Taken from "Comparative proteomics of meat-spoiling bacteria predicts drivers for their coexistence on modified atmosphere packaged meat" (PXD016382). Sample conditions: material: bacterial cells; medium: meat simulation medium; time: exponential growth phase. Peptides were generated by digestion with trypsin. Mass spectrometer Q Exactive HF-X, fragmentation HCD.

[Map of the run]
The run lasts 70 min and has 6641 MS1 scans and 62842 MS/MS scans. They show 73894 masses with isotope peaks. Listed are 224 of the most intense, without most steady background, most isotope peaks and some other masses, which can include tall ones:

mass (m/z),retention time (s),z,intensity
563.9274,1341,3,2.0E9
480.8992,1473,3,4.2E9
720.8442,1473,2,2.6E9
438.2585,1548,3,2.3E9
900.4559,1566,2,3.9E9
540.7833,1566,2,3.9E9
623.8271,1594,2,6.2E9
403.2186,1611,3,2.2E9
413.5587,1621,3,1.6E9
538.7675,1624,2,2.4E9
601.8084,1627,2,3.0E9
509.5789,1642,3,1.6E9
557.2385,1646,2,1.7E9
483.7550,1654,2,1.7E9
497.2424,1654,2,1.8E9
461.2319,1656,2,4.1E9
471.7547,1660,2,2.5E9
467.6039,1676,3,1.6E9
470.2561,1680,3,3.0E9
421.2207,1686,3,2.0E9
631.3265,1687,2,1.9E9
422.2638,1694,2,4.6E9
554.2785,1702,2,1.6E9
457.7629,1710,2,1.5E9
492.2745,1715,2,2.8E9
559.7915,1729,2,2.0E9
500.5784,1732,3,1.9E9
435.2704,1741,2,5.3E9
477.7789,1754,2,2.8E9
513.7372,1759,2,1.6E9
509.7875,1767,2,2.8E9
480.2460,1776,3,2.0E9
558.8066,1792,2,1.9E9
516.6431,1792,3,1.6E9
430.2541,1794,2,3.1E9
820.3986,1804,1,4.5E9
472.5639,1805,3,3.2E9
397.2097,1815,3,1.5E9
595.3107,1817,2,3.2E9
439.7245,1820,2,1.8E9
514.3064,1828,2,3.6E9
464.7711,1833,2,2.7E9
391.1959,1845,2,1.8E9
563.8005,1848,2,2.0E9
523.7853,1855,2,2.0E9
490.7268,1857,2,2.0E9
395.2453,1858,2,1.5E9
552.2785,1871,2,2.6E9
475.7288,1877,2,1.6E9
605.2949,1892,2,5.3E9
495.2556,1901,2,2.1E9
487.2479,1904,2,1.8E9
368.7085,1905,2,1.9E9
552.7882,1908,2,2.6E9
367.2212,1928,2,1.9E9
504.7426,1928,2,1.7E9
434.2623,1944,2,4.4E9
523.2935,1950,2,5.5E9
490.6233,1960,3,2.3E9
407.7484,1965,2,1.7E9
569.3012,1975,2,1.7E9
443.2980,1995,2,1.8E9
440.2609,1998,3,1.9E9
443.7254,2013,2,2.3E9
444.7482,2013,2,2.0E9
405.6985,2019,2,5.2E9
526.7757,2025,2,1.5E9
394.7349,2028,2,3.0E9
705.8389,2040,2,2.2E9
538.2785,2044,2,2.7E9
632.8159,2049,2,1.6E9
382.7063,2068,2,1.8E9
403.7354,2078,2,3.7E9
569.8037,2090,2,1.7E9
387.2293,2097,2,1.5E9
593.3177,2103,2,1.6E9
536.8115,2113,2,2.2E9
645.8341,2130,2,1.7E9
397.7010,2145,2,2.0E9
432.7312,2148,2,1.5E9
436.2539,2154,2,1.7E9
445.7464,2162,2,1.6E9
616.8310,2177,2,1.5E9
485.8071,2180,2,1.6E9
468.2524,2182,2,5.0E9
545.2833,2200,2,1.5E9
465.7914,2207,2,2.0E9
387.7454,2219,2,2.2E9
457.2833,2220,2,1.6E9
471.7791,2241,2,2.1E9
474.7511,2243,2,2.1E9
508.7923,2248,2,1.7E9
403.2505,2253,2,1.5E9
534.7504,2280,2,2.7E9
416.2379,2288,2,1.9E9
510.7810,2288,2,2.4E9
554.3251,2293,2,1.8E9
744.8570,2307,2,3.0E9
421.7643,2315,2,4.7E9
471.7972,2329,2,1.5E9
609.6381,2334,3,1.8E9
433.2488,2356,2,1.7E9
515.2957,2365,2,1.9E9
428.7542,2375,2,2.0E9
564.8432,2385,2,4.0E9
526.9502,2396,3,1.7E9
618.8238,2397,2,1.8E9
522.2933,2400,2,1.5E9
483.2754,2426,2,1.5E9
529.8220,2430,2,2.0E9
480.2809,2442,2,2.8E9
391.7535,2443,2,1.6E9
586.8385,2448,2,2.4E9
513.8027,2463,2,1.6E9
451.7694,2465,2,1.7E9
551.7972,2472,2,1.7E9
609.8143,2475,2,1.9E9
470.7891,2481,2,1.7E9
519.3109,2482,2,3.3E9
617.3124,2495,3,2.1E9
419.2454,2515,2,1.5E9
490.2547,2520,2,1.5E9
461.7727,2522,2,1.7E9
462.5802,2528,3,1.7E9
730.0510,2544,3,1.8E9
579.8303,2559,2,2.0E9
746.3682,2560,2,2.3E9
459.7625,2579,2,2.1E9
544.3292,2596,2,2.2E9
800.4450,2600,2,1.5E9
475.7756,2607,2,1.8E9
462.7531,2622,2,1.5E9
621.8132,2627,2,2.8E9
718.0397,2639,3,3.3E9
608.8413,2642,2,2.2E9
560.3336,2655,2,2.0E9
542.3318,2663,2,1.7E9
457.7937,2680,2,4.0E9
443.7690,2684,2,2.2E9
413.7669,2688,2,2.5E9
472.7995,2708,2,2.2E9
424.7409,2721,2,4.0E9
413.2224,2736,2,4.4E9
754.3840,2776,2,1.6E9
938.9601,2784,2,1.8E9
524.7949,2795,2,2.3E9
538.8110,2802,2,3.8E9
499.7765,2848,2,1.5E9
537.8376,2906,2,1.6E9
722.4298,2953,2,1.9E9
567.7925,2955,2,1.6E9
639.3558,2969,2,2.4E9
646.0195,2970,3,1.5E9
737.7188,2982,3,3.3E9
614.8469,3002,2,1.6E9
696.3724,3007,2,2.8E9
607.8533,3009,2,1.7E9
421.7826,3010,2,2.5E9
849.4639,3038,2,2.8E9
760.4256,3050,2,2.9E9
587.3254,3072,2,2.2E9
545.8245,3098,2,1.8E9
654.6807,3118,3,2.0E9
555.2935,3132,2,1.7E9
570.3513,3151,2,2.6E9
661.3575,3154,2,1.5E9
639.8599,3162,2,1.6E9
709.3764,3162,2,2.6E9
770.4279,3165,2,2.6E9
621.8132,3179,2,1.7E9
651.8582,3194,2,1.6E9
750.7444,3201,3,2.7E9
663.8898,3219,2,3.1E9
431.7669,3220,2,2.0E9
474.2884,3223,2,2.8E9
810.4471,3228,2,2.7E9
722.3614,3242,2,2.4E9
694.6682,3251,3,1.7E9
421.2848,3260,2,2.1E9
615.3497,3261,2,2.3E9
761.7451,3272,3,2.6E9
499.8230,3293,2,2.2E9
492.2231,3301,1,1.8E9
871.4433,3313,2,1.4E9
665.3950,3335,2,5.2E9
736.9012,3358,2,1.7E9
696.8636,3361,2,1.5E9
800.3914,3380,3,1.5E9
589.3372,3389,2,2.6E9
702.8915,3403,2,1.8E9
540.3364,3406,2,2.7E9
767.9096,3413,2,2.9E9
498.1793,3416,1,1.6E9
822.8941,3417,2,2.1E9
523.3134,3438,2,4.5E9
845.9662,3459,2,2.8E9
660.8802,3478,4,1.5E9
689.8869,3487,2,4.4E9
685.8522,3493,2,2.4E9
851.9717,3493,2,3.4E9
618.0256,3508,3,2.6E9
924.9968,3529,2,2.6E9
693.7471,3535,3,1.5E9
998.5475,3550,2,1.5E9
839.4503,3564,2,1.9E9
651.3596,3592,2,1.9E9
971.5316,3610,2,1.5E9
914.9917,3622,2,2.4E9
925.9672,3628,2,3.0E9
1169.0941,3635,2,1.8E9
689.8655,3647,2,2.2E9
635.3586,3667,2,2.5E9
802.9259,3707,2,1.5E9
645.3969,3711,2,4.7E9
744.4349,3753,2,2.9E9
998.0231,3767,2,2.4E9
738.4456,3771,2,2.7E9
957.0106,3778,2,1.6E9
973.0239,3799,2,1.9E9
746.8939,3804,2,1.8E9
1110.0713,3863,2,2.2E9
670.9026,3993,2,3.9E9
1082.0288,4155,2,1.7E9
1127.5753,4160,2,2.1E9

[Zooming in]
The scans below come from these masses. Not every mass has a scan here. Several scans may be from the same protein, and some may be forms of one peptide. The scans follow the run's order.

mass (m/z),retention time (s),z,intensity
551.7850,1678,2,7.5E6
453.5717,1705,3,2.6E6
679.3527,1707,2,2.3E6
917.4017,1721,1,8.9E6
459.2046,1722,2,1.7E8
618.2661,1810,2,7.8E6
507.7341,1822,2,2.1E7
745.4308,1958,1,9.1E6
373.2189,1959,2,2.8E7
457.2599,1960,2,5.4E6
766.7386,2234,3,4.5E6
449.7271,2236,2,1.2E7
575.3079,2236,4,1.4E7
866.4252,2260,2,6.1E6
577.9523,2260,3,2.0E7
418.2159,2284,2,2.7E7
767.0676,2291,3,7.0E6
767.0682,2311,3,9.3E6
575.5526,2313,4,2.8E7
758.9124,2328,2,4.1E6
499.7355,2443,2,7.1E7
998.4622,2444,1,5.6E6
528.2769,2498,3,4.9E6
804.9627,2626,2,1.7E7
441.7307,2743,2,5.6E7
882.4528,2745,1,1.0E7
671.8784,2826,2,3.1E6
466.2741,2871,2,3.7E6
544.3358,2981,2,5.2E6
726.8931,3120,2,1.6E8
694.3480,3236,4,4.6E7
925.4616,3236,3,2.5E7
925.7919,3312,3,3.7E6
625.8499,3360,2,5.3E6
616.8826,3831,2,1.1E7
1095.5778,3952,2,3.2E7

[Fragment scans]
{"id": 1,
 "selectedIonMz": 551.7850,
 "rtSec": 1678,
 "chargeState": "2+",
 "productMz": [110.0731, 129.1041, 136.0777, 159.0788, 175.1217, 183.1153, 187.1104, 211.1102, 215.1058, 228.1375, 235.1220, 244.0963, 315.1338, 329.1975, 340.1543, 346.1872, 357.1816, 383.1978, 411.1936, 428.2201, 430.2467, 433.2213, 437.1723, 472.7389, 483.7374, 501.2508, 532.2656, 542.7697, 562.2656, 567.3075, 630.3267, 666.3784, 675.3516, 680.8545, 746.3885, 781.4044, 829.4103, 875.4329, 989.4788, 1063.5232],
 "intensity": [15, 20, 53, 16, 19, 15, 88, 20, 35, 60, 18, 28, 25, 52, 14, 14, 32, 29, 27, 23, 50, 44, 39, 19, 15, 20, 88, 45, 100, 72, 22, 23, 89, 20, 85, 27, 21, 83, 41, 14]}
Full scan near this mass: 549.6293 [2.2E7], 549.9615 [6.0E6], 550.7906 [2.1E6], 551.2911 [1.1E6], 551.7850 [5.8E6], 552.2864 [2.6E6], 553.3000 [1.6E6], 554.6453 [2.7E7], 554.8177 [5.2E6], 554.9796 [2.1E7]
Top candidate: INEAIESGNR - 99%
Peak labels: 175.1217 y(1), 211.1102 b(2)-NH3, 228.1375 b(2), 244.0963 NE internal, 315.1338 NEA internal, 340.1543 b(3)-NH3, 346.1872 y(3), 357.1816 b(3), 411.1936 b(4)-NH3, 428.2201 b(4), 433.2213 y(4), 562.2656 y(5), 675.3516 y(6), 746.3885 y(7), 875.4329 y(8), 989.4788 y(9)
Another precursor seems to contribute: TGYDVHTPGR, charge 2, m/z 551.78; its peaks: 159.0788 b(2), 329.1975 y(3), 430.2467 y(4), 437.1723 b(4), 567.3075 y(5), 666.3784 y(6), 781.4044 y(7)

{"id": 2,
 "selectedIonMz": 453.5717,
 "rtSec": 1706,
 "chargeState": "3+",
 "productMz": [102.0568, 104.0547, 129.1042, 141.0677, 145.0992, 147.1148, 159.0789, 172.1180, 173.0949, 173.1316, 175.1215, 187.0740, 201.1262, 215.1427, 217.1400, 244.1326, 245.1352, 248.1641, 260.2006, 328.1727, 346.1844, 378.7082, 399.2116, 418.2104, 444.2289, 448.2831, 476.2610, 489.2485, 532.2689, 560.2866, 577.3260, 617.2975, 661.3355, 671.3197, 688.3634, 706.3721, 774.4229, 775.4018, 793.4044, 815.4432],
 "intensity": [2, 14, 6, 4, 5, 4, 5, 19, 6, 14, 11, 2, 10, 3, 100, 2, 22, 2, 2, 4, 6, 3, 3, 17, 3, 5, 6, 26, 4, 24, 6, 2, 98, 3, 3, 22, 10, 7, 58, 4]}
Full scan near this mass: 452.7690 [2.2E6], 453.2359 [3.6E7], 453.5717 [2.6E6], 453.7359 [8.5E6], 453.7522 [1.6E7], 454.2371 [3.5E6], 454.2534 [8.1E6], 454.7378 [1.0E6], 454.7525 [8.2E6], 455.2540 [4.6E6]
Top candidate: GENNKPLEPMTK as its M+1 isotope - 80%
Peak labels: 102.0568 imm(E), 104.0547 imm(M), 129.1042 y(1)-H2O, 147.1148 y(1), 159.0789 a(2), 187.0740 b(2), 248.1641 y(2), 476.2610 y(4), 815.4432 y(7)

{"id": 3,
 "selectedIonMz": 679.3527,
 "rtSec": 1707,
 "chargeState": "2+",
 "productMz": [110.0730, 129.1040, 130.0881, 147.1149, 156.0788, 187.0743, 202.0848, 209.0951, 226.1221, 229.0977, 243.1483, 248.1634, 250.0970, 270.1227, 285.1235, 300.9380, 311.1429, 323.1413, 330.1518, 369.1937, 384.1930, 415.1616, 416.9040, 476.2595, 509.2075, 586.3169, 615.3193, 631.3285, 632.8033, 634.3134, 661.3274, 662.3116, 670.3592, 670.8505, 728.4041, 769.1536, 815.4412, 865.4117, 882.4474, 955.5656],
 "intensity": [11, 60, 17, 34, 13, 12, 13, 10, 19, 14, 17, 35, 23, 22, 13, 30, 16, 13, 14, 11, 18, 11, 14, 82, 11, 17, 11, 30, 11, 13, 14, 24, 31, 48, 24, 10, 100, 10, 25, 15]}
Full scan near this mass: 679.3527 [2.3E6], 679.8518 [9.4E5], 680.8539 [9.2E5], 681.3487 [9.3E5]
Top candidate: GENNKPLEPMTK - 99%
Peak labels: 129.1040 y(1)-H2O, 130.0881 y(1)-NH3, 147.1149 y(1), 187.0743 b(2), 248.1634 y(2), 330.1518 PMT internal, 415.1616 b(4), 476.2595 y(4), 586.3169 y(10)(2+), 815.4412 y(7), 865.4117 b(8)-NH3, 882.4474 b(8)

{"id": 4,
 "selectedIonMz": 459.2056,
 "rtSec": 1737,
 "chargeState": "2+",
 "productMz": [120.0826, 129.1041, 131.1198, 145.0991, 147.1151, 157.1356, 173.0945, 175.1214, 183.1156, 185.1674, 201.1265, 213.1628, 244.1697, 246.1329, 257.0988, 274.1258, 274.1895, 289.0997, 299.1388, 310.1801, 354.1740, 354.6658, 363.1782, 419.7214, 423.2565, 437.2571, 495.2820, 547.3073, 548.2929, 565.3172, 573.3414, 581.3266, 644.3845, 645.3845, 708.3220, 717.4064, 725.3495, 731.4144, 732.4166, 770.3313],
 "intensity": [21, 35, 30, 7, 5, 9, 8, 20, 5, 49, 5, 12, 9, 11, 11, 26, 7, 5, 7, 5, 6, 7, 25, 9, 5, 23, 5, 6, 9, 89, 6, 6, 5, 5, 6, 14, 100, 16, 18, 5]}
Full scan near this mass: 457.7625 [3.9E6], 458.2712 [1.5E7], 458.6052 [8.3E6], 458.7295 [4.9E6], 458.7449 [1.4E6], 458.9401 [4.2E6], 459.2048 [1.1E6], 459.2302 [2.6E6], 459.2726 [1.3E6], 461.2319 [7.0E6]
Top candidate: FTDEDYK - 90%
Peak labels: 120.0826 imm(F), 147.1151 y(1), 310.1801 y(2), 770.3313 y(6)

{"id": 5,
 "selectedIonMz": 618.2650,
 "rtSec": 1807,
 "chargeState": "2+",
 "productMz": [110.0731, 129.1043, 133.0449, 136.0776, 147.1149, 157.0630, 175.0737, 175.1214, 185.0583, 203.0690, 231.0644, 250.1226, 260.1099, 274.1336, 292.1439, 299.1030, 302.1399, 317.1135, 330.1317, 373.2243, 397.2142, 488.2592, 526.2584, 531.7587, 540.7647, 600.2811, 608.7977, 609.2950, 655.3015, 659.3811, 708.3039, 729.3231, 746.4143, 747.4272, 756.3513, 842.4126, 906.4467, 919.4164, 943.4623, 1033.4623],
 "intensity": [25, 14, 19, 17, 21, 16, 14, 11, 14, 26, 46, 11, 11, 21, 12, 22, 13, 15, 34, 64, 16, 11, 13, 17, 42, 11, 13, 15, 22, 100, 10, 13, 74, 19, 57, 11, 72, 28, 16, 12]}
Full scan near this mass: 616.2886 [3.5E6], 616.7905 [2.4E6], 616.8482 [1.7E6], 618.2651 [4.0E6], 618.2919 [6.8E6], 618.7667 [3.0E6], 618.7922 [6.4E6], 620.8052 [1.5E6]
Top candidate: N[Deamidated]SNYTEESYK - 98%
Peak labels: 129.1043 y(1)-H2O, 136.0776 imm(Y), 147.1149 y(1), 175.0737 a(2), 185.0583 b(2)-H2O, 203.0690 b(2), 299.1030 b(3)-H2O, 317.1135 b(3), 397.2142 y(3), 526.2584 y(4), 655.3015 y(5), 756.3513 y(6), 919.4164 y(7), 1033.4623 y(8)

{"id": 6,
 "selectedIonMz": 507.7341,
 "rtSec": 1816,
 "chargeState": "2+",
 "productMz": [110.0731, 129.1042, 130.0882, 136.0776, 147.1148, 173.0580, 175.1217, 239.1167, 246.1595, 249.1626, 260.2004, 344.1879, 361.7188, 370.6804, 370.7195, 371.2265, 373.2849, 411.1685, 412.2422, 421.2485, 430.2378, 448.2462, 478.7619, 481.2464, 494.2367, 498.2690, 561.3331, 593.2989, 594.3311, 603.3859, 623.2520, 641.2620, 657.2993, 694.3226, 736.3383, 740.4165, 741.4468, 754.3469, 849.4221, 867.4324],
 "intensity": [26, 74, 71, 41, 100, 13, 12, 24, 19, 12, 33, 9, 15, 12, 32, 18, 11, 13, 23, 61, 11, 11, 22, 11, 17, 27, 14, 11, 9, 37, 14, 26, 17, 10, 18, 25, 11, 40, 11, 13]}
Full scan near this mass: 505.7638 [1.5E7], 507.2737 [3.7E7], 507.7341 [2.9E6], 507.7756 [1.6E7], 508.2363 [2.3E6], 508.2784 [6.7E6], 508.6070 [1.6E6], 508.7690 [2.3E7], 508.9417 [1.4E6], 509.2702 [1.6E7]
Top candidate: EDLYEAM[Oxidation]K - 90%
Peak labels: 130.0882 y(1)-NH3, 136.0776 imm(Y), 147.1148 y(1), 494.2367 y(4), 657.2993 y(5)

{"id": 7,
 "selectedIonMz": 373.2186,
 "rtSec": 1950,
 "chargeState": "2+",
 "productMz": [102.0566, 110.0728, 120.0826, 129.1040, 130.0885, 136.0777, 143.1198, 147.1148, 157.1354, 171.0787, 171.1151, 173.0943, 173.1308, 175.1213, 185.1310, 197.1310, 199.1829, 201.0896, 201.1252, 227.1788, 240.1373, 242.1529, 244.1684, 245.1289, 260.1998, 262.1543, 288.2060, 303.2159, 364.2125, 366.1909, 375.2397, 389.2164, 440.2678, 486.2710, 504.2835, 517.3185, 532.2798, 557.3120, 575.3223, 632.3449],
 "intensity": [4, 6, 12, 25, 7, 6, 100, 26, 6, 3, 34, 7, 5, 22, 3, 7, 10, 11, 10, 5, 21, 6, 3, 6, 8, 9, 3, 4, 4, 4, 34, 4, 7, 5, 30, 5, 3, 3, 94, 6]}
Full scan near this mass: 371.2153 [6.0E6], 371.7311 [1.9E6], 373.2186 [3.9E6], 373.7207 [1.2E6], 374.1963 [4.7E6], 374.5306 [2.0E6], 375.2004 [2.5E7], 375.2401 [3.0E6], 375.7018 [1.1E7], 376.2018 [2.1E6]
Top candidate: GLAEISR - 85%
Peak labels: 102.0566 imm(E), 143.1198 a(2), 157.1354 LA-CO internal, 171.1151 b(2), 173.0943 AE-CO internal, 173.1308 IS-CO internal, 175.1213 y(1), 185.1310 LA internal, 201.0896 AE internal, 201.1252 IS internal, 242.1529 b(3), 245.1289 y(2)-NH3, 262.1543 y(2), 364.2125 prec-H2O(2+), 375.2397 y(3), 486.2710 y(4)-H2O, 504.2835 y(4), 557.3120 y(5)-H2O, 575.3223 y(5)

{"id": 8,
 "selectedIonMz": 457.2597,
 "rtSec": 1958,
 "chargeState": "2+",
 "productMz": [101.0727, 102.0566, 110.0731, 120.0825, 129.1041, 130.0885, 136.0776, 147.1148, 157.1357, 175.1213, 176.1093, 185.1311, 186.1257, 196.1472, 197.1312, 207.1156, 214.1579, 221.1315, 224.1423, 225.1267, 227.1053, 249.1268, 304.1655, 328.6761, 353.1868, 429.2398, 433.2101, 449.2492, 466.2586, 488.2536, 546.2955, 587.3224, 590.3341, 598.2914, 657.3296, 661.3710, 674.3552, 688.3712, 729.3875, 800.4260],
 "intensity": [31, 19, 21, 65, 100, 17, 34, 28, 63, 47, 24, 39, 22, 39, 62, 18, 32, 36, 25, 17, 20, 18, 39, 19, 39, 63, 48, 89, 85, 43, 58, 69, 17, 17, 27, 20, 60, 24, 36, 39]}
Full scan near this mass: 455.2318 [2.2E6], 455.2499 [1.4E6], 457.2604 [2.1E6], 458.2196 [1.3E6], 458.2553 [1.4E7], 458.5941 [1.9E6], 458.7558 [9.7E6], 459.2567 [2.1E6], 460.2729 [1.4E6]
Top candidate: IADGKPEAI - 90%
Peak labels: 157.1357 a(2), 185.1311 b(2), 429.2398 y(4), 729.3875 y(7), 800.4260 y(8)

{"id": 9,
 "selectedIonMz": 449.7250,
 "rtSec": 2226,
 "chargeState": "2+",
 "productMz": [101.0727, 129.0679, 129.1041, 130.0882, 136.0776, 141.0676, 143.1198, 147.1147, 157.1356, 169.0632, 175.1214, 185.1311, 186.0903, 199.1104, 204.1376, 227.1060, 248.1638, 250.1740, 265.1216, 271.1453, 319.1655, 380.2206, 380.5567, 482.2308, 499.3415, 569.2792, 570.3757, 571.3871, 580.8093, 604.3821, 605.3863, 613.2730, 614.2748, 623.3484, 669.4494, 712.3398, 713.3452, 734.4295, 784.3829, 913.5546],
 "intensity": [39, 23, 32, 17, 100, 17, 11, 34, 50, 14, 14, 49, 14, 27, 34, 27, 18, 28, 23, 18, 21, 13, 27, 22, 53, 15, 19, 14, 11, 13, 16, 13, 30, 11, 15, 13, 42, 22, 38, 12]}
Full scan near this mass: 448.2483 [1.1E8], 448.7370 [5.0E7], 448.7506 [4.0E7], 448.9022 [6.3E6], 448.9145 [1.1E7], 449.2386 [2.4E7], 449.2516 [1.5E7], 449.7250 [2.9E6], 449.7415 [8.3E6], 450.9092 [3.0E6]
Top candidate: GAM[Oxidation]DTFLK - 90%
Peak labels: 101.0727 a(2), 129.0679 b(2), 130.0882 y(1)-NH3, 147.1147 y(1), 623.3484 y(5)

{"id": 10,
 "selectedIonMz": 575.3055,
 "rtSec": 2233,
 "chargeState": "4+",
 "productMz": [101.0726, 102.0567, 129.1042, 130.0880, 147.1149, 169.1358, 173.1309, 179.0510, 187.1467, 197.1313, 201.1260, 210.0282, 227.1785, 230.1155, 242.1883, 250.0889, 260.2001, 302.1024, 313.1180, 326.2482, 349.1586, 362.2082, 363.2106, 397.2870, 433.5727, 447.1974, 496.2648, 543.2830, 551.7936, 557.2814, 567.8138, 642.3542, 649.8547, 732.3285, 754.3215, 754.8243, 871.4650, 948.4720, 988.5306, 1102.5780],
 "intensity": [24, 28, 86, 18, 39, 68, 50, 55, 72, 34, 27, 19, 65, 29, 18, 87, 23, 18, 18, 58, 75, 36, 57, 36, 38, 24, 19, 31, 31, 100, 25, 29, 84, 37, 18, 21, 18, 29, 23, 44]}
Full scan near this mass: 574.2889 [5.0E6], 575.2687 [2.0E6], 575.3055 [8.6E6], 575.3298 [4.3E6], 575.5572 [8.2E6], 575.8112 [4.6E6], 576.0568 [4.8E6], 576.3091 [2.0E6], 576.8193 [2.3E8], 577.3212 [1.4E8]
Top candidate: LKDGEVTQEPVNGSNGYHIIK - 99%
Peak labels: 101.0726 imm(Q), 102.0567 imm(E), 129.1042 y(1)-H2O, 130.0880 y(1)-NH3, 147.1149 y(1), 187.1467 y(3)(2+), 242.1883 b(2), 260.2001 y(2), 302.1024 DGE internal, 433.5727 y(12)(3+), 543.2830 b(5), 551.7936 y(10)(2+), 642.3542 b(6), 649.8547 y(12)(2+), 871.4650 b(8), 988.5306 y(9), 1102.5780 y(10)

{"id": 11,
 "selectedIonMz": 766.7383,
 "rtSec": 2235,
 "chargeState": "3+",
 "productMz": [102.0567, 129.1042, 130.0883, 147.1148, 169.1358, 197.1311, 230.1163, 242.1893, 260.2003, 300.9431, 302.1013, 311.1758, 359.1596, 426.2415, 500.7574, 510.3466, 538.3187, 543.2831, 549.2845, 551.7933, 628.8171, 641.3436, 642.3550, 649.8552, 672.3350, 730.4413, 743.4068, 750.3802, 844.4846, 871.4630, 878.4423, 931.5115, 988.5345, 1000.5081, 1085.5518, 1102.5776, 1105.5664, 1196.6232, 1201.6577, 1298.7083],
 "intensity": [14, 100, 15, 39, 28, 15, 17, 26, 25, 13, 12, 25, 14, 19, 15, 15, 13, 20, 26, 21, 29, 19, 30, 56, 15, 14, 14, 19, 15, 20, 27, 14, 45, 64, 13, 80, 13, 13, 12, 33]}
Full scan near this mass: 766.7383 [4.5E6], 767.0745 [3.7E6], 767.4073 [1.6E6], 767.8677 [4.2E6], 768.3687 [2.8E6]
The same neutral mass as scan 10, at another charge and at about the same time. Recurring here: that scan's b(6), b(8), y(1), y(2), y(9), y(10), y(10)(2+) and y(12)(2+).
Top candidate: LKDGEVTQEPVNGSNGYHIIK - 99%
Peak labels: 102.0567 imm(E), 129.1042 y(1)-H2O, 130.0883 y(1)-NH3, 147.1148 y(1), 169.1358 PV-CO internal, 197.1311 PV internal, 230.1163 TQ internal, 242.1893 b(2), 260.2003 y(2), 302.1013 DGE internal, 311.1758 PVN internal, 359.1596 TQE internal, 500.7574 b(9)(2+), 510.3466 y(4), 543.2831 b(5), 549.2845 b(10)(2+), 551.7933 y(10)(2+), 641.3436 y(12)-NH3(2+), 642.3550 b(6), 649.8552 y(12)(2+), 730.4413 y(6), 743.4068 b(7), 844.4846 y(7), 871.4630 b(8), 931.5115 y(8), 988.5345 y(9), 1000.5081 b(9), 1085.5518 y(10)-NH3, 1102.5776 y(10), 1196.6232 b(11), 1201.6577 y(11), 1298.7083 y(12)

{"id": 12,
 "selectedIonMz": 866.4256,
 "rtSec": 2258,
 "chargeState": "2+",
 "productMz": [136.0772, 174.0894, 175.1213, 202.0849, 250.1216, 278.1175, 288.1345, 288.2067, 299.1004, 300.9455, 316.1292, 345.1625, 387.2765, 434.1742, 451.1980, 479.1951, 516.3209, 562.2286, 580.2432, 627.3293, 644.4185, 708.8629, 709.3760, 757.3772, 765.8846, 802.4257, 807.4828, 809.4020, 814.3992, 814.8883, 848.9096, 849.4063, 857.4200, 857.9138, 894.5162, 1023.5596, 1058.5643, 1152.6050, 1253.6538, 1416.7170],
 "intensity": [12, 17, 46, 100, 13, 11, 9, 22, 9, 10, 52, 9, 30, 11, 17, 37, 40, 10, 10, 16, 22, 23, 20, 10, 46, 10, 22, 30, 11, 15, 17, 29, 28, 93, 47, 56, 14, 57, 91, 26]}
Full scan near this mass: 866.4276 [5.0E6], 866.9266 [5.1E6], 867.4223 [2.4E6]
Top candidate: NSNYTEESYKEVIR - 99%
Peak labels: 136.0772 imm(Y), 174.0894 a(2), 175.1213 y(1), 202.0849 b(2), 250.1216 NY-CO internal, 278.1175 NY internal, 288.1345 a(3), 288.2067 y(2), 299.1004 b(3)-NH3, 316.1292 b(3), 387.2765 y(3), 451.1980 a(4), 479.1951 b(4), 516.3209 y(4), 562.2286 b(5)-H2O, 580.2432 b(5), 627.3293 y(10)(2+), 644.4185 y(5), 708.8629 y(11)(2+), 757.3772 y(12)-NH3(2+), 765.8846 y(12)(2+), 807.4828 y(6), 809.4020 y(13)(2+), 857.4200 prec-H2O(2+), 857.9138 prec-NH3(2+), 894.5162 y(7), 1023.5596 y(8), 1152.6050 y(9), 1253.6538 y(10), 1416.7170 y(11)

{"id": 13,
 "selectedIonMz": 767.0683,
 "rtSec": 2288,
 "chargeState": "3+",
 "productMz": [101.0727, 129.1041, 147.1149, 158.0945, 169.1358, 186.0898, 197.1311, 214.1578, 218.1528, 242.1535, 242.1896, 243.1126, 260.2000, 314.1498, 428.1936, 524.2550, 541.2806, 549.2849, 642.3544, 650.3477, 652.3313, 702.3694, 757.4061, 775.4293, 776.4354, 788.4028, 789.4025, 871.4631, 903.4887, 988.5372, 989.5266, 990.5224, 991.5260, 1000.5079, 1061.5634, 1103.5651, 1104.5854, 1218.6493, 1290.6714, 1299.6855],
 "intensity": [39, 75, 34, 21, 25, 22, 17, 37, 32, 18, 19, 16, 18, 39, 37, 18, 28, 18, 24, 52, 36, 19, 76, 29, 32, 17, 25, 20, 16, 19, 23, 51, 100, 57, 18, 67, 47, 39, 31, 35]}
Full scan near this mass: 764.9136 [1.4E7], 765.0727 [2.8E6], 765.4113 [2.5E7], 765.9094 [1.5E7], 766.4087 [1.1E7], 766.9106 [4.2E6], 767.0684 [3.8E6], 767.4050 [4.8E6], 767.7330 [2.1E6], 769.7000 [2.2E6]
Relative to scan 11, the neutral mass is about 0.99 Da heavier. Shared peaks include scan 11's b(2), b(6), b(8), b(9), b(10)(2+), y(1), y(2) and y(9). Moved by the same mass, divided by the ion's charge: that scan's y(10) to 1103.5651, y(12) to 1299.6855, y(12)(2+) to 650.3477.
Top candidate: LKDGEVTQEPVN[Deamidated]GSNGYHIIK - 65%; alternatively LKDGEVTQEPVNGSN[Deamidated]GYHIIK - 20%
The doubt is over which residue is modified.
Peak labels for the first candidate: 101.0727 imm(Q), 129.1041 y(1)-H2O, 147.1149 y(1), 242.1896 b(2), 260.2000 y(2), 549.2849 b(10)(2+), 642.3544 b(6), 650.3477 y(12)(2+), 871.4631 b(8), 988.5372 y(9), 1000.5079 b(9), 1103.5651 y(10), 1299.6855 y(12)

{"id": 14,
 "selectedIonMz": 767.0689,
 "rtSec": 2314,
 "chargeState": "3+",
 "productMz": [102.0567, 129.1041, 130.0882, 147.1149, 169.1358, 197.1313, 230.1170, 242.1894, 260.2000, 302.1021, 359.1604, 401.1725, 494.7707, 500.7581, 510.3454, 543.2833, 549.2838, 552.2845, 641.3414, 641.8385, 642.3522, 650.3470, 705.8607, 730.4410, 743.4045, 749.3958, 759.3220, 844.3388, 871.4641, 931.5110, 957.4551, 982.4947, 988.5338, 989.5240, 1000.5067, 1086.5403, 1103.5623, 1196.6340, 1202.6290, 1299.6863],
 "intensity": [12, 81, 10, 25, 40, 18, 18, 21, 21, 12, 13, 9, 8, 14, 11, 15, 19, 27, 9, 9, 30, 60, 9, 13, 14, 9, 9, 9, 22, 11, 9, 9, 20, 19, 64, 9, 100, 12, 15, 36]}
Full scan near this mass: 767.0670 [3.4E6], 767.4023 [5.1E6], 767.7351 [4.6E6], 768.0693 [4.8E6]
Relative to scan 11, the neutral mass is about 0.99 Da heavier. Shared peaks include scan 11's b(10)(2+), b(11), y(1), y(2), y(4), y(6), y(8) and y(9). Moved by the same mass, divided by the ion's charge: that scan's y(10) to 1103.5623, y(10)(2+) to 552.2845, y(11) to 1202.6290, y(12) to 1299.6863, y(12)(2+) to 650.3470.
Top candidate: LKDGEVTQEPVN[Deamidated]GSNGYHIIK - 95%
Peak labels: 102.0567 imm(E), 129.1041 y(1)-H2O, 130.0882 y(1)-NH3, 147.1149 y(1), 169.1358 PV-CO internal, 197.1313 PV internal, 230.1170 TQ internal, 242.1894 b(2), 260.2000 y(2), 302.1021 DGE internal, 359.1604 TQE internal, 401.1725 DGEV internal, 494.7707 y(9)(2+), 500.7581 b(9)(2+), 510.3454 y(4), 543.2833 b(5), 549.2838 b(10)(2+), 552.2845 y(10)(2+), 641.3414 y(12)-H2O(2+), 641.8385 y(12)-NH3(2+), 642.3522 b(6), 650.3470 y(12)(2+), 705.8607 y(13)-H2O(2+), 730.4410 y(6), 743.4045 b(7), 871.4641 b(8), 931.5110 y(8), 982.4947 b(9)-H2O, 988.5338 y(9), 1000.5067 b(9), 1086.5403 y(10)-NH3, 1103.5623 y(10), 1196.6340 b(11), 1202.6290 y(11), 1299.6863 y(12)

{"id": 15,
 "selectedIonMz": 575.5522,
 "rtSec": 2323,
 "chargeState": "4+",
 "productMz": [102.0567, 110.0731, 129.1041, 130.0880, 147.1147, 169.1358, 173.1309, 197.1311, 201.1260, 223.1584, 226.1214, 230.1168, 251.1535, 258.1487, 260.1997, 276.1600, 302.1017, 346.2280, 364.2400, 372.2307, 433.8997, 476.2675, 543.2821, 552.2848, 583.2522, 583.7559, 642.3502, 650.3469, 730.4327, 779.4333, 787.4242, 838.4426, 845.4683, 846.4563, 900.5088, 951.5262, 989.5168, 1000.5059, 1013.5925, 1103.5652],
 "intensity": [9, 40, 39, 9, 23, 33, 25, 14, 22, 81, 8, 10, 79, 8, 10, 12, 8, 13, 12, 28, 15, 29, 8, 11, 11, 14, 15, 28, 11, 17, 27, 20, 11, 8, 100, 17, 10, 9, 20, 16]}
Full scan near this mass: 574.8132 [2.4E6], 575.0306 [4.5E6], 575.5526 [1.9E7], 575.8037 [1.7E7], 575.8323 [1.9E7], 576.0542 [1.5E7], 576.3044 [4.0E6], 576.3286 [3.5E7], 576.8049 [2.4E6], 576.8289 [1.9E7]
The same neutral mass as scan 14, at another charge and at about the same time. A modification may sit on another residue here, which would move the fragments between the two sites. Shared peaks include scan 14's b(6), b(9), y(1), y(2), y(6), y(10), y(10)(2+) and y(12)(2+).
Top candidate: LKDGEVTQEPVNGSN[Deamidated]GYHIIK - 90%
Peak labels: 102.0567 imm(E), 110.0731 imm(H), 129.1041 y(1)-H2O, 130.0880 y(1)-NH3, 147.1147 y(1), 260.1997 y(2), 302.1017 DGE internal, 364.2400 HII internal, 433.8997 y(12)(3+), 543.2821 b(5), 552.2848 y(10)(2+), 642.3502 b(6), 650.3469 y(12)(2+), 730.4327 y(6), 845.4683 y(7), 989.5168 y(9), 1000.5059 b(9), 1103.5652 y(10)

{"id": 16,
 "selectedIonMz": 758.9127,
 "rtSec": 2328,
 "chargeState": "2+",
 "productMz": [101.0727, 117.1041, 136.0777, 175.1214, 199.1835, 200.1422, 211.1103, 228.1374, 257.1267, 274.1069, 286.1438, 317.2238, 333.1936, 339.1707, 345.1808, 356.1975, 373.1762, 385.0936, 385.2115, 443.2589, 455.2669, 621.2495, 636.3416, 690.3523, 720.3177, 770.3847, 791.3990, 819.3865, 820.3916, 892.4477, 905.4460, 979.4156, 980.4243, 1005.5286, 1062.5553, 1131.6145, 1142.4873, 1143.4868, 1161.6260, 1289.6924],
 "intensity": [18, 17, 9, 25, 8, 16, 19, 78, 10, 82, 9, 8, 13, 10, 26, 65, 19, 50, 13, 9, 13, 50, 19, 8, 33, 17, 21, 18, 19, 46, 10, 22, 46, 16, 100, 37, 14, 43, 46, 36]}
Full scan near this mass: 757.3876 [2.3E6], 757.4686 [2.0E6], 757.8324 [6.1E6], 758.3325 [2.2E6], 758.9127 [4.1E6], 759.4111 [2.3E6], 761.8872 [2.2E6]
Top candidate: VQQVGLTTEEVASR - 99%
Peak labels: 101.0727 imm(Q), 175.1214 y(1), 200.1422 a(2), 211.1103 b(2)-NH3, 228.1374 b(2), 257.1267 QQ internal, 333.1936 y(3), 339.1707 b(3)-NH3, 356.1975 b(3), 455.2669 b(4), 636.3416 y(12)-H2O(2+), 690.3523 y(6), 791.3990 y(7), 892.4477 y(8), 1005.5286 y(9), 1062.5553 y(10), 1161.6260 y(11), 1289.6924 y(12)
Another precursor seems to contribute: TGDVYC[Carbamidomethyl]VVGC[Carbamidomethyl]GGDR, charge 2, m/z 757.83; its peaks: 274.1069 b(3), 373.1762 b(4), 621.2495 y(6), 720.3177 y(7), 819.3865 y(8), 979.4156 y(9), 1142.4873 y(10)

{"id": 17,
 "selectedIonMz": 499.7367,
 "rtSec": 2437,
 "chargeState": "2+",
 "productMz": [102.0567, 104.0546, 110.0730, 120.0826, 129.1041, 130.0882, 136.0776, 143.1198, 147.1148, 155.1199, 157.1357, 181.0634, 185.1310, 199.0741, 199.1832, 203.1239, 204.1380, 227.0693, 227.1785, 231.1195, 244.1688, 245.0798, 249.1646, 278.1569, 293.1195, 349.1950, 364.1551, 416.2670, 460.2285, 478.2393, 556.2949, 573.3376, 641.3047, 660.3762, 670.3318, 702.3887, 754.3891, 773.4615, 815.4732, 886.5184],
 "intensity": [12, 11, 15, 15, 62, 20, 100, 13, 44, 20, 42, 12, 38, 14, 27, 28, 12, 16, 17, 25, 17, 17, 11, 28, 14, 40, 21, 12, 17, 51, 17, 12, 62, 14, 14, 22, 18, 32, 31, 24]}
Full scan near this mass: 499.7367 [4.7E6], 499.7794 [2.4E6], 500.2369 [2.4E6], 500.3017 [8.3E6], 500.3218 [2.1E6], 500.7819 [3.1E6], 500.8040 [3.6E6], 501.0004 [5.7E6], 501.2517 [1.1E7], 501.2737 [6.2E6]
Compared with scan 6, this peptide measures about 15.99 Da lighter. Recurring here: scan 6's y(1). Shifted by that mass: that scan's y(4) to 478.2393, y(5) to 641.3047.
Top candidate: EDLYEAMK - 99%
Peak labels: 102.0567 a(1), 104.0546 imm(M), 129.1041 y(1)-H2O, 130.0882 y(1)-NH3, 136.0776 imm(Y), 147.1148 y(1), 227.0693 b(2)-H2O, 245.0798 b(2), 278.1569 y(2), 293.1195 YE internal, 349.1950 y(3), 364.1551 YEA internal, 460.2285 y(4)-H2O, 478.2393 y(4), 641.3047 y(5), 754.3891 y(6)

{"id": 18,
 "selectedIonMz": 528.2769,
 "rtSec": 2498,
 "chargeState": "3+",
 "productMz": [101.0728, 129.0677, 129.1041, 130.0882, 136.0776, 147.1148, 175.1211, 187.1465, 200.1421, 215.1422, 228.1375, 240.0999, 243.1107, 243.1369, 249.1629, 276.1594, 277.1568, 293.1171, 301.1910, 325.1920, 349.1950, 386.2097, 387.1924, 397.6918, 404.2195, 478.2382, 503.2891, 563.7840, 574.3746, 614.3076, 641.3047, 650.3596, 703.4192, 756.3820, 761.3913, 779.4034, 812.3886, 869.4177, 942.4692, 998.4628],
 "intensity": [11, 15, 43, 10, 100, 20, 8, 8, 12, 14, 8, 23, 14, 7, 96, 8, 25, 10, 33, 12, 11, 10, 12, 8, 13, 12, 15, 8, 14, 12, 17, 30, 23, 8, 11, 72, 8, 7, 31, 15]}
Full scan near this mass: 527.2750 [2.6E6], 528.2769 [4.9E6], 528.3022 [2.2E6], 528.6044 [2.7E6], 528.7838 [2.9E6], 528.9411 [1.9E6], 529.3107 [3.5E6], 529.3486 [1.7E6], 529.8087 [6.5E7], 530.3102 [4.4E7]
Relative to scan 17, this peptide measures about 584.35 Da heavier. Recurring here: that scan's y(1), y(3), y(4) and y(5).
Top candidate: AGNITKEDLYEAMK - 90%
Peak labels: 101.0728 a(2), 129.0677 b(2), 129.1041 y(1)-H2O, 130.0882 y(1)-NH3, 136.0776 imm(Y), 147.1148 y(1), 243.1107 b(3), 349.1950 y(3), 386.2097 GNIT internal, 478.2382 y(4), 563.7840 y(9)(2+), 614.3076 y(10)(2+), 641.3047 y(5), 756.3820 y(13)(2+), 812.3886 b(8)-NH3, 869.4177 y(7), 998.4628 y(8)
Another precursor seems to contribute: LYEFVQEK, charge 2, m/z 528.28; its peaks: 276.1594 y(2), 277.1568 b(2), 404.2195 y(3), 503.2891 y(4), 650.3596 y(5), 779.4034 y(6), 942.4692 y(7)

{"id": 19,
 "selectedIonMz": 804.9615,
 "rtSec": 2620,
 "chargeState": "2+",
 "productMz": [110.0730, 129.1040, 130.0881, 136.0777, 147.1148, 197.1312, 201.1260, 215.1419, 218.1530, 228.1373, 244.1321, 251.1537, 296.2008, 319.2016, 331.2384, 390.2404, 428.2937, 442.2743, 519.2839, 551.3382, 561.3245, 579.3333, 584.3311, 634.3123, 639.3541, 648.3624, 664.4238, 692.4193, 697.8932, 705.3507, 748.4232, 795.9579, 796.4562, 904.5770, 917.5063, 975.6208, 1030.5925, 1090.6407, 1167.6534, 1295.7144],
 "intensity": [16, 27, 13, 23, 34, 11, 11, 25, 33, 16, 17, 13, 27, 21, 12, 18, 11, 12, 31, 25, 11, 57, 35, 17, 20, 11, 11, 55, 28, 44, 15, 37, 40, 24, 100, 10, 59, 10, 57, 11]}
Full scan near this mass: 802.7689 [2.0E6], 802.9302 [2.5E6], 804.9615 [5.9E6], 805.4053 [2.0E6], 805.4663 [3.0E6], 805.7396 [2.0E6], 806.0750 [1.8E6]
Top candidate: LTVQHILVADEATAK - 99%
Peak labels: 110.0730 imm(H), 129.1040 y(1)-H2O, 130.0881 y(1)-NH3, 147.1148 y(1), 197.1312 b(2)-H2O, 201.1260 y(2)-NH3, 215.1419 b(2), 218.1530 y(2), 228.1373 VQ internal, 244.1321 ATA internal, 251.1537 HI internal, 296.2008 b(3)-H2O, 319.2016 y(3), 390.2404 y(4), 442.2743 b(4), 519.2839 y(5), 551.3382 a(5), 561.3245 b(5)-H2O, 579.3333 b(5), 584.3311 y(11)(2+), 634.3123 y(6), 639.3541 y(12)-H2O(2+), 648.3624 y(12)(2+), 664.4238 a(6), 692.4193 b(6), 697.8932 y(13)(2+), 705.3507 y(7), 748.4232 y(14)(2+), 795.9579 prec-H2O(2+), 796.4562 prec-NH3(2+), 904.5770 b(8), 917.5063 y(9), 975.6208 b(9), 1030.5925 y(10), 1090.6407 b(10), 1167.6534 y(11), 1295.7144 y(12)

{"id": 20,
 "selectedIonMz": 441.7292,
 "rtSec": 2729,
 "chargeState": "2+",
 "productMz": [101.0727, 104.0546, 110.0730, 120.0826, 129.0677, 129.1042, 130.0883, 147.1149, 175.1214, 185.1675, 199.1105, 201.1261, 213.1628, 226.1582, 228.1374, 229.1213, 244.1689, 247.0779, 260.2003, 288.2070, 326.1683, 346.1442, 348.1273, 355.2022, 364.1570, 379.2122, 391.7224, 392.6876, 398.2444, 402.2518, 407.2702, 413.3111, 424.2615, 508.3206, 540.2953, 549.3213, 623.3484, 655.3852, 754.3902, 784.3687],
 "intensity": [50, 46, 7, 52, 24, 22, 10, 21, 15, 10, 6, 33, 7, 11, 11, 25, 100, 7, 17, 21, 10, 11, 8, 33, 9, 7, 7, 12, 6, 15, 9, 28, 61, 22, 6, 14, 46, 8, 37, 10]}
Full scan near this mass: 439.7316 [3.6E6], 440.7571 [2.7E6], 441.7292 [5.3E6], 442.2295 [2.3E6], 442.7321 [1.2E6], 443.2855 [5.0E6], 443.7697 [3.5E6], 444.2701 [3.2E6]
Against scan 9, this peptide measures about 15.99 Da lighter. Recurring here: that scan's b(2), y(1) and y(5).
Top candidate: GAMDTFLK - 99%
Peak labels: 101.0727 a(2), 104.0546 imm(M), 120.0826 imm(F), 129.0677 b(2), 129.1042 y(1)-H2O, 130.0883 y(1)-NH3, 147.1149 y(1), 260.2003 y(2), 346.1442 DTF-H2O internal, 348.1273 MDT internal, 364.1570 DTF internal, 407.2702 y(3), 508.3206 y(4), 623.3484 y(5), 754.3902 y(6)

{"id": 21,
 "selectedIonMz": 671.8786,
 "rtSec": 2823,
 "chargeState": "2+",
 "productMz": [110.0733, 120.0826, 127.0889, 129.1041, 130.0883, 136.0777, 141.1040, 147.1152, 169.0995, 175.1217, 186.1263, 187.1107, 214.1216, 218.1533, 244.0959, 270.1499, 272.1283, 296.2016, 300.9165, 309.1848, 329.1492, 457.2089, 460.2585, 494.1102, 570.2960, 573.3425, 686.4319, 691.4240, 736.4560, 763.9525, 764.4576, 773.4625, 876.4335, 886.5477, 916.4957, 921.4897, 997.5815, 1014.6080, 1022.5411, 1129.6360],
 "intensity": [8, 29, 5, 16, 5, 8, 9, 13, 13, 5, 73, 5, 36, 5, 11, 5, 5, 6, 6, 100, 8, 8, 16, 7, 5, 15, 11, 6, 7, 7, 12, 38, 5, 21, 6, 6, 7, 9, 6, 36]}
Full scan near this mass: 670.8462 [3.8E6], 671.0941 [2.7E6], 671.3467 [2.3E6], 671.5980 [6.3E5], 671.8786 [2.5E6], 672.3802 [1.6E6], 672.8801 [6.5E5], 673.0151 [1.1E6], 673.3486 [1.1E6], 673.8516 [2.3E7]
Top candidate: NVDQLSLLNQAK - 99%
Peak labels: 129.1041 y(1)-H2O, 130.0883 y(1)-NH3, 147.1152 y(1), 186.1263 a(2), 214.1216 b(2), 218.1533 y(2), 244.0959 DQ internal, 329.1492 b(3), 457.2089 b(4), 460.2585 y(4), 570.2960 b(5), 573.3425 y(5), 686.4319 y(6), 773.4625 y(7), 886.5477 y(8), 997.5815 y(9)-NH3, 1014.6080 y(9), 1129.6360 y(10)

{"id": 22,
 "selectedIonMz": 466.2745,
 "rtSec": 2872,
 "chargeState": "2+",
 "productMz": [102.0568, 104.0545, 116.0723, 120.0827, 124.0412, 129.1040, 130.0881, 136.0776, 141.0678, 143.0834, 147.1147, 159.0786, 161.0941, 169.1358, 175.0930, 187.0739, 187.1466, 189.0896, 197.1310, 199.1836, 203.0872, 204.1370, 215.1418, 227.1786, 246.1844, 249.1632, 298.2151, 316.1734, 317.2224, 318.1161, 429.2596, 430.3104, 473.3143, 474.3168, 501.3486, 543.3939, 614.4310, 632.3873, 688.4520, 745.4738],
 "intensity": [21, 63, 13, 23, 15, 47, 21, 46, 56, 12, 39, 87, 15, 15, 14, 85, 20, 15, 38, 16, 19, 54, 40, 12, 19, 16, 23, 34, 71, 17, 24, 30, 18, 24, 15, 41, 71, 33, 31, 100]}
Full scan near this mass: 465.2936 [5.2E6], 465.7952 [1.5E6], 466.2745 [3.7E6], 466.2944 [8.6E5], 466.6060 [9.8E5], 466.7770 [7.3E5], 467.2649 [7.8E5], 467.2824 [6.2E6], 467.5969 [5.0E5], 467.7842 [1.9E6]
Top candidate: GEMALIIGK - 99%
Peak labels: 102.0568 imm(E), 104.0545 imm(M), 129.1040 y(1)-H2O, 130.0881 y(1)-NH3, 147.1147 y(1), 159.0786 a(2), 175.0930 MA-CO internal, 187.0739 b(2), 199.1836 LI-CO internal, 203.0872 MA internal, 204.1370 y(2), 227.1786 LI internal, 298.2151 ALI internal, 316.1734 MAL internal, 317.2224 y(3), 318.1161 b(3), 429.2596 MALI internal, 430.3104 y(4), 543.3939 y(5), 614.4310 y(6), 745.4738 y(7)

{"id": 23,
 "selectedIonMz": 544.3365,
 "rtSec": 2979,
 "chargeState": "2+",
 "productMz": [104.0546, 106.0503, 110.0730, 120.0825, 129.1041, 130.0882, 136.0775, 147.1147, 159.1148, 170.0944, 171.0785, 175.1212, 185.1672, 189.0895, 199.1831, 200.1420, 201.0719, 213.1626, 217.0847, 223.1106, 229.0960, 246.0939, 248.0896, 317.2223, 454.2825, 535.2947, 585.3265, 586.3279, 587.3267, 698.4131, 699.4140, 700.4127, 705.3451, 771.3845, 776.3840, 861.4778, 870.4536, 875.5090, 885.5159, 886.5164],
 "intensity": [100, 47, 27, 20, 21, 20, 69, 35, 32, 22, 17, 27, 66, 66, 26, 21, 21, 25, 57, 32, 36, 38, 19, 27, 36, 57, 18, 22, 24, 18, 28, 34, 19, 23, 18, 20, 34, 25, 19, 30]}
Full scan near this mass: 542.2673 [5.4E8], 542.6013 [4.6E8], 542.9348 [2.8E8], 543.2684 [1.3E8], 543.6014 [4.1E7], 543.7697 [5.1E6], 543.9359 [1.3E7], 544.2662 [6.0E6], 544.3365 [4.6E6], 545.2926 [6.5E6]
Top candidate: VINLLPYQK - 85%
Peak labels: 130.0882 y(1)-NH3, 136.0775 imm(Y), 147.1147 y(1), 185.1672 a(2), 213.1626 b(2), 535.2947 y(4), 875.5090 y(7)

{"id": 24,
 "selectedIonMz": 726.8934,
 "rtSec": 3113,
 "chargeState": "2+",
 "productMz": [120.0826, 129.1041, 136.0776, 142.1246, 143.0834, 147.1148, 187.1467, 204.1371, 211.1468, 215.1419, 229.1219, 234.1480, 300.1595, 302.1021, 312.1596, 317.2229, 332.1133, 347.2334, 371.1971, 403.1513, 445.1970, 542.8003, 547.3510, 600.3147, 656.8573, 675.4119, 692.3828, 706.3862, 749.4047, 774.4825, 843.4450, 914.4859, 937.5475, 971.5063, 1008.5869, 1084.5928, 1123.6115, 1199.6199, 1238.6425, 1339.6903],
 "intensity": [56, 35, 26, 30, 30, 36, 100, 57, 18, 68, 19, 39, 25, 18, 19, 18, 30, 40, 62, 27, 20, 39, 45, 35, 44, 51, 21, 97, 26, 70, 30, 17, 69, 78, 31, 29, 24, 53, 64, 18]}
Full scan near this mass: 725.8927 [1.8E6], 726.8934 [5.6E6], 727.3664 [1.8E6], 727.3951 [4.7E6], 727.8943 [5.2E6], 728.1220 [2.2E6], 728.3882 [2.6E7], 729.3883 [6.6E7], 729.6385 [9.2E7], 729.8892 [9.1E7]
Top candidate: LTDDAYVQSILSK - 99%
Peak labels: 129.1041 y(1)-H2O, 136.0776 imm(Y), 147.1148 y(1), 187.1467 a(2), 215.1419 b(2), 234.1480 y(2), 302.1021 DDA internal, 312.1596 b(3)-H2O, 332.1133 TDD internal, 347.2334 y(3), 403.1513 TDDA internal, 445.1970 b(4), 547.3510 y(5), 675.4119 y(6), 774.4825 y(7), 937.5475 y(8), 1008.5869 y(9), 1123.6115 y(10), 1238.6425 y(11), 1339.6903 y(12)

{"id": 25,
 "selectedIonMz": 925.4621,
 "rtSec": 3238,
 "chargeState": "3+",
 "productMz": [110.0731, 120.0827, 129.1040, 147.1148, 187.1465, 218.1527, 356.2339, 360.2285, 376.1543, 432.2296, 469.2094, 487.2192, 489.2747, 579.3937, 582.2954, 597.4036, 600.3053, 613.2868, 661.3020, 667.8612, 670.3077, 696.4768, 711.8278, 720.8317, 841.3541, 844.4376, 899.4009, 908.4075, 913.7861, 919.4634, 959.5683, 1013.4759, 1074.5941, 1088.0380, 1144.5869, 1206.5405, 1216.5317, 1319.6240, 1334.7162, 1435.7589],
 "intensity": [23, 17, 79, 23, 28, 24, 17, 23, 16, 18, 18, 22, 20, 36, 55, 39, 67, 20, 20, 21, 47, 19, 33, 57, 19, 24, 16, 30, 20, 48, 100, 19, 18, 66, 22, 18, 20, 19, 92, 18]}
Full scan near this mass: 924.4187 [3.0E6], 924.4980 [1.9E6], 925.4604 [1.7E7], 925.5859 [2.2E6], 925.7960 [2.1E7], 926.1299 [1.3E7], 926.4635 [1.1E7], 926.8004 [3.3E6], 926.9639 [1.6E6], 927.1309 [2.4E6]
Top candidate: EDGGKLPEFDHNTPYDPLFIEAAAK - 99%
Peak labels: 110.0731 imm(H), 120.0827 imm(F), 129.1040 y(1)-H2O, 147.1148 y(1), 218.1527 y(2), 356.2339 GGKL internal, 360.2285 y(4), 376.1543 PYD internal, 469.2094 b(5)-H2O, 487.2192 b(5), 489.2747 y(5), 582.2954 b(6)-H2O, 600.3053 b(6), 613.2868 b(11)(2+), 661.3020 b(12)-H2O(2+), 667.8612 y(12)(2+), 670.3077 b(12)(2+), 711.8278 b(13)-H2O(2+), 720.8317 b(13)(2+), 899.4009 b(16)-H2O(2+), 908.4075 b(16)(2+), 919.4634 prec-H2O(3+), 959.5683 y(9), 1013.4759 b(18)(2+), 1074.5941 y(10), 1088.0380 y(19)(2+), 1144.5869 y(20)(2+), 1334.7162 y(12), 1435.7589 y(13)

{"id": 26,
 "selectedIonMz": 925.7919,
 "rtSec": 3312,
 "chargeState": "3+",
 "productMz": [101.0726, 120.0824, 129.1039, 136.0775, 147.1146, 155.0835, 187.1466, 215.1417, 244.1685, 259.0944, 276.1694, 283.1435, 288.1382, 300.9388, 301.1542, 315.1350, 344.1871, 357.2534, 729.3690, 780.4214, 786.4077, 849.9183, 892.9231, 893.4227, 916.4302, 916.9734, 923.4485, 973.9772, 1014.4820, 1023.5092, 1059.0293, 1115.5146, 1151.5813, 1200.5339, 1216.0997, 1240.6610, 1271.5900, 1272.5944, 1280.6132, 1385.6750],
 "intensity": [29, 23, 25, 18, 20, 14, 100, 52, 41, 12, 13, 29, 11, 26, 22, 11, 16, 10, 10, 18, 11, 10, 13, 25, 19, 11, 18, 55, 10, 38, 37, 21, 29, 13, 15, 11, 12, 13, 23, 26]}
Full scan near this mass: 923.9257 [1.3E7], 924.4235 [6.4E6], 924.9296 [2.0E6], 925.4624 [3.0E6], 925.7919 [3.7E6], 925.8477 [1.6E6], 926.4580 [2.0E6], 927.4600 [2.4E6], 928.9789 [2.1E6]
Top candidate: no peptide assigned

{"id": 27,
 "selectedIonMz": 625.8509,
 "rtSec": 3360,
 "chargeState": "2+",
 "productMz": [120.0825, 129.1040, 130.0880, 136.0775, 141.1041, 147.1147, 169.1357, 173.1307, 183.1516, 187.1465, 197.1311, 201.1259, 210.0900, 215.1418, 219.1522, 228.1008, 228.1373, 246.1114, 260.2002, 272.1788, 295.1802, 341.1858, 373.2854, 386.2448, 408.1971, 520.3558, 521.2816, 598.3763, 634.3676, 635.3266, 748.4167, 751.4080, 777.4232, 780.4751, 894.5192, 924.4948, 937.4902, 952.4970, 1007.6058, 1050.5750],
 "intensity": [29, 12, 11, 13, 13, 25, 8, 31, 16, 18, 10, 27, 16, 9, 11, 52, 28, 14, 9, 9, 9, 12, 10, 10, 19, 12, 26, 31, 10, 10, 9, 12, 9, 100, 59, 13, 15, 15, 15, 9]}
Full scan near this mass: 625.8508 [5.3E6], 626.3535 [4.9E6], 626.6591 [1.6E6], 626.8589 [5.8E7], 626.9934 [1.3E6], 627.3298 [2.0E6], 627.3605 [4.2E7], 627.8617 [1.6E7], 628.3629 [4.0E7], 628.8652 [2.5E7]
Top candidate: TVIWEVTGAFK - 90%
Peak labels: 120.0825 imm(F), 129.1040 y(1)-H2O, 130.0880 y(1)-NH3, 147.1147 y(1), 173.1307 a(2), 201.1259 b(2), 751.4080 y(7), 937.4902 y(8), 1050.5750 y(9)

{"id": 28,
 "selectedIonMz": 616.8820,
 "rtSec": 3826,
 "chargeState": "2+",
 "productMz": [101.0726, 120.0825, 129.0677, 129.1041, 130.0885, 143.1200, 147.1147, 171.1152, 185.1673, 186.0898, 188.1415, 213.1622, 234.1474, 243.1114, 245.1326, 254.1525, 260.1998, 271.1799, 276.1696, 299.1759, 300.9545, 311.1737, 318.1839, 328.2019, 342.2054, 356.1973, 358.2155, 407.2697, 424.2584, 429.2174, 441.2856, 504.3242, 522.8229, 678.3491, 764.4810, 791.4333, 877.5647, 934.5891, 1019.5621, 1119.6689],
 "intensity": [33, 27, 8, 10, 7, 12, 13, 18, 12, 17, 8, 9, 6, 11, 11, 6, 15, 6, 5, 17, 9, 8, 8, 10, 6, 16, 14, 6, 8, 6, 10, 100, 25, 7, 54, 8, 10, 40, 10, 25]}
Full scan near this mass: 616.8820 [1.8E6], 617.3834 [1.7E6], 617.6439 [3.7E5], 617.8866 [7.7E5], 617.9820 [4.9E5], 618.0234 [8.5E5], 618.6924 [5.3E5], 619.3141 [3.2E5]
Top candidate: IGQGIFLPFLK - 99%
Peak labels: 101.0726 imm(Q), 120.0825 imm(F), 129.1041 y(1)-H2O, 130.0885 y(1)-NH3, 143.1200 a(2), 147.1147 y(1), 171.1152 b(2), 186.0898 GQ internal, 243.1114 GQG internal, 245.1326 PF internal, 260.1998 y(2), 271.1799 a(3), 299.1759 b(3), 318.1839 GIF internal, 328.2019 a(4), 356.1973 b(4), 358.2155 FLP internal, 407.2697 y(3), 504.3242 y(4), 764.4810 y(6), 877.5647 y(7), 934.5891 y(8), 1119.6689 y(10)

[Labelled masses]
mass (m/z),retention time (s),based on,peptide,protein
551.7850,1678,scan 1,INEAIESGNR,Cation-translocating P-type ATPase (A0AAW9K943)
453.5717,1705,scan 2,GENNKPLEPMTK as its M+1 isotope (uncertain),"Cation-translocating P-type ATPase (A0AAW9K943), if the peptide is right"
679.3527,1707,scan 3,GENNKPLEPMTK,Cation-translocating P-type ATPase (A0AAW9K943)
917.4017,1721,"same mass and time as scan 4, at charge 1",FTDEDYK,prsA
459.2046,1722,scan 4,FTDEDYK,prsA
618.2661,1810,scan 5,N[Deamidated]SNYTEESYK,prsA
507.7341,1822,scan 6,EDLYEAM[Oxidation]K,prsA
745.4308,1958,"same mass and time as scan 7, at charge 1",GLAEISR,-
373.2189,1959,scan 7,GLAEISR,-
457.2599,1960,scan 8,IADGKPEAI,Cation-translocating P-type ATPase (A0AAW9K943)
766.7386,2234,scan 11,LKDGEVTQEPVNGSNGYHIIK,prsA
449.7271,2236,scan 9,GAM[Oxidation]DTFLK,prsA
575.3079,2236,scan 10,LKDGEVTQEPVNGSNGYHIIK,prsA
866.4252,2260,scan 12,NSNYTEESYKEVIR,prsA
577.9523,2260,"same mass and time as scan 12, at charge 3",NSNYTEESYKEVIR,prsA
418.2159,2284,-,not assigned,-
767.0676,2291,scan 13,LKDGEVTQEPVN[Deamidated]GSNGYHIIK (site uncertain),prsA
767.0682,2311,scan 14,LKDGEVTQEPVN[Deamidated]GSNGYHIIK,prsA
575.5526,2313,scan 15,LKDGEVTQEPVNGSN[Deamidated]GYHIIK,prsA
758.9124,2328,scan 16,VQQVGLTTEEVASR,Cation-translocating P-type ATPase (A0AAW9K943)
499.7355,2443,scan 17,EDLYEAMK,prsA
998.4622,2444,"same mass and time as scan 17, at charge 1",EDLYEAMK,prsA
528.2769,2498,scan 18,AGNITKEDLYEAMK,prsA
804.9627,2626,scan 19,LTVQHILVADEATAK,prsA
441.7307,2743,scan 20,GAMDTFLK,prsA
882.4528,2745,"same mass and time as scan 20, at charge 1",GAMDTFLK,prsA
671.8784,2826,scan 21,NVDQLSLLNQAK,Cation-translocating P-type ATPase (A0AAW9K943)
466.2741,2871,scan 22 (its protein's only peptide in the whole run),GEMALIIGK,Cation:proton antiporter (A0AAW9JM61) (rests on one peptide)
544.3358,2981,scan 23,VINLLPYQK,Cation-translocating P-type ATPase (A0AAW9K943)
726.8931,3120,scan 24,LTDDAYVQSILSK,prsA
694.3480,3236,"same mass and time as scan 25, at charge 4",EDGGKLPEFDHNTPYDPLFIEAAAK,prsA
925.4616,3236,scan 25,EDGGKLPEFDHNTPYDPLFIEAAAK,prsA
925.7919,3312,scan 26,not assigned,-
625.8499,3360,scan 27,TVIWEVTGAFK,dUTP diphosphatase (A0AAW9JQG0)
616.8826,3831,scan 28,IGQGIFLPFLK,dUTP diphosphatase (A0AAW9JQG0)
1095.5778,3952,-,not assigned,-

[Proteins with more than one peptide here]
- Scans 1, 3, 8, 16, 21 and 23: 6 peptides of Cation-translocating P-type ATPase (RAK27_15410, A0AAW9K943). These scans cover residues 5-18, 22-33, 90-101, 312-320, 402-411 and 773-781 of its 781 residues. Scan 2 may belong here too.
- Scans 4, 5, 6, 9, 10, 11, 12, 13, 14, 15, 17, 18, 19, 20, 24 and 25: 10 peptides of Foldase protein PrsA (prsA, A0AAW9K647). These scans cover residues 31-44, 95-108, 123-129, 139-153, 180-225, 251-263 and 279-286 of its 313 residues.
- Scans 27 and 28: 2 peptides of dUTP diphosphatase (RAK27_03495, A0AAW9JQG0). These scans cover residues 51-61 and 149-159 of its 179 residues.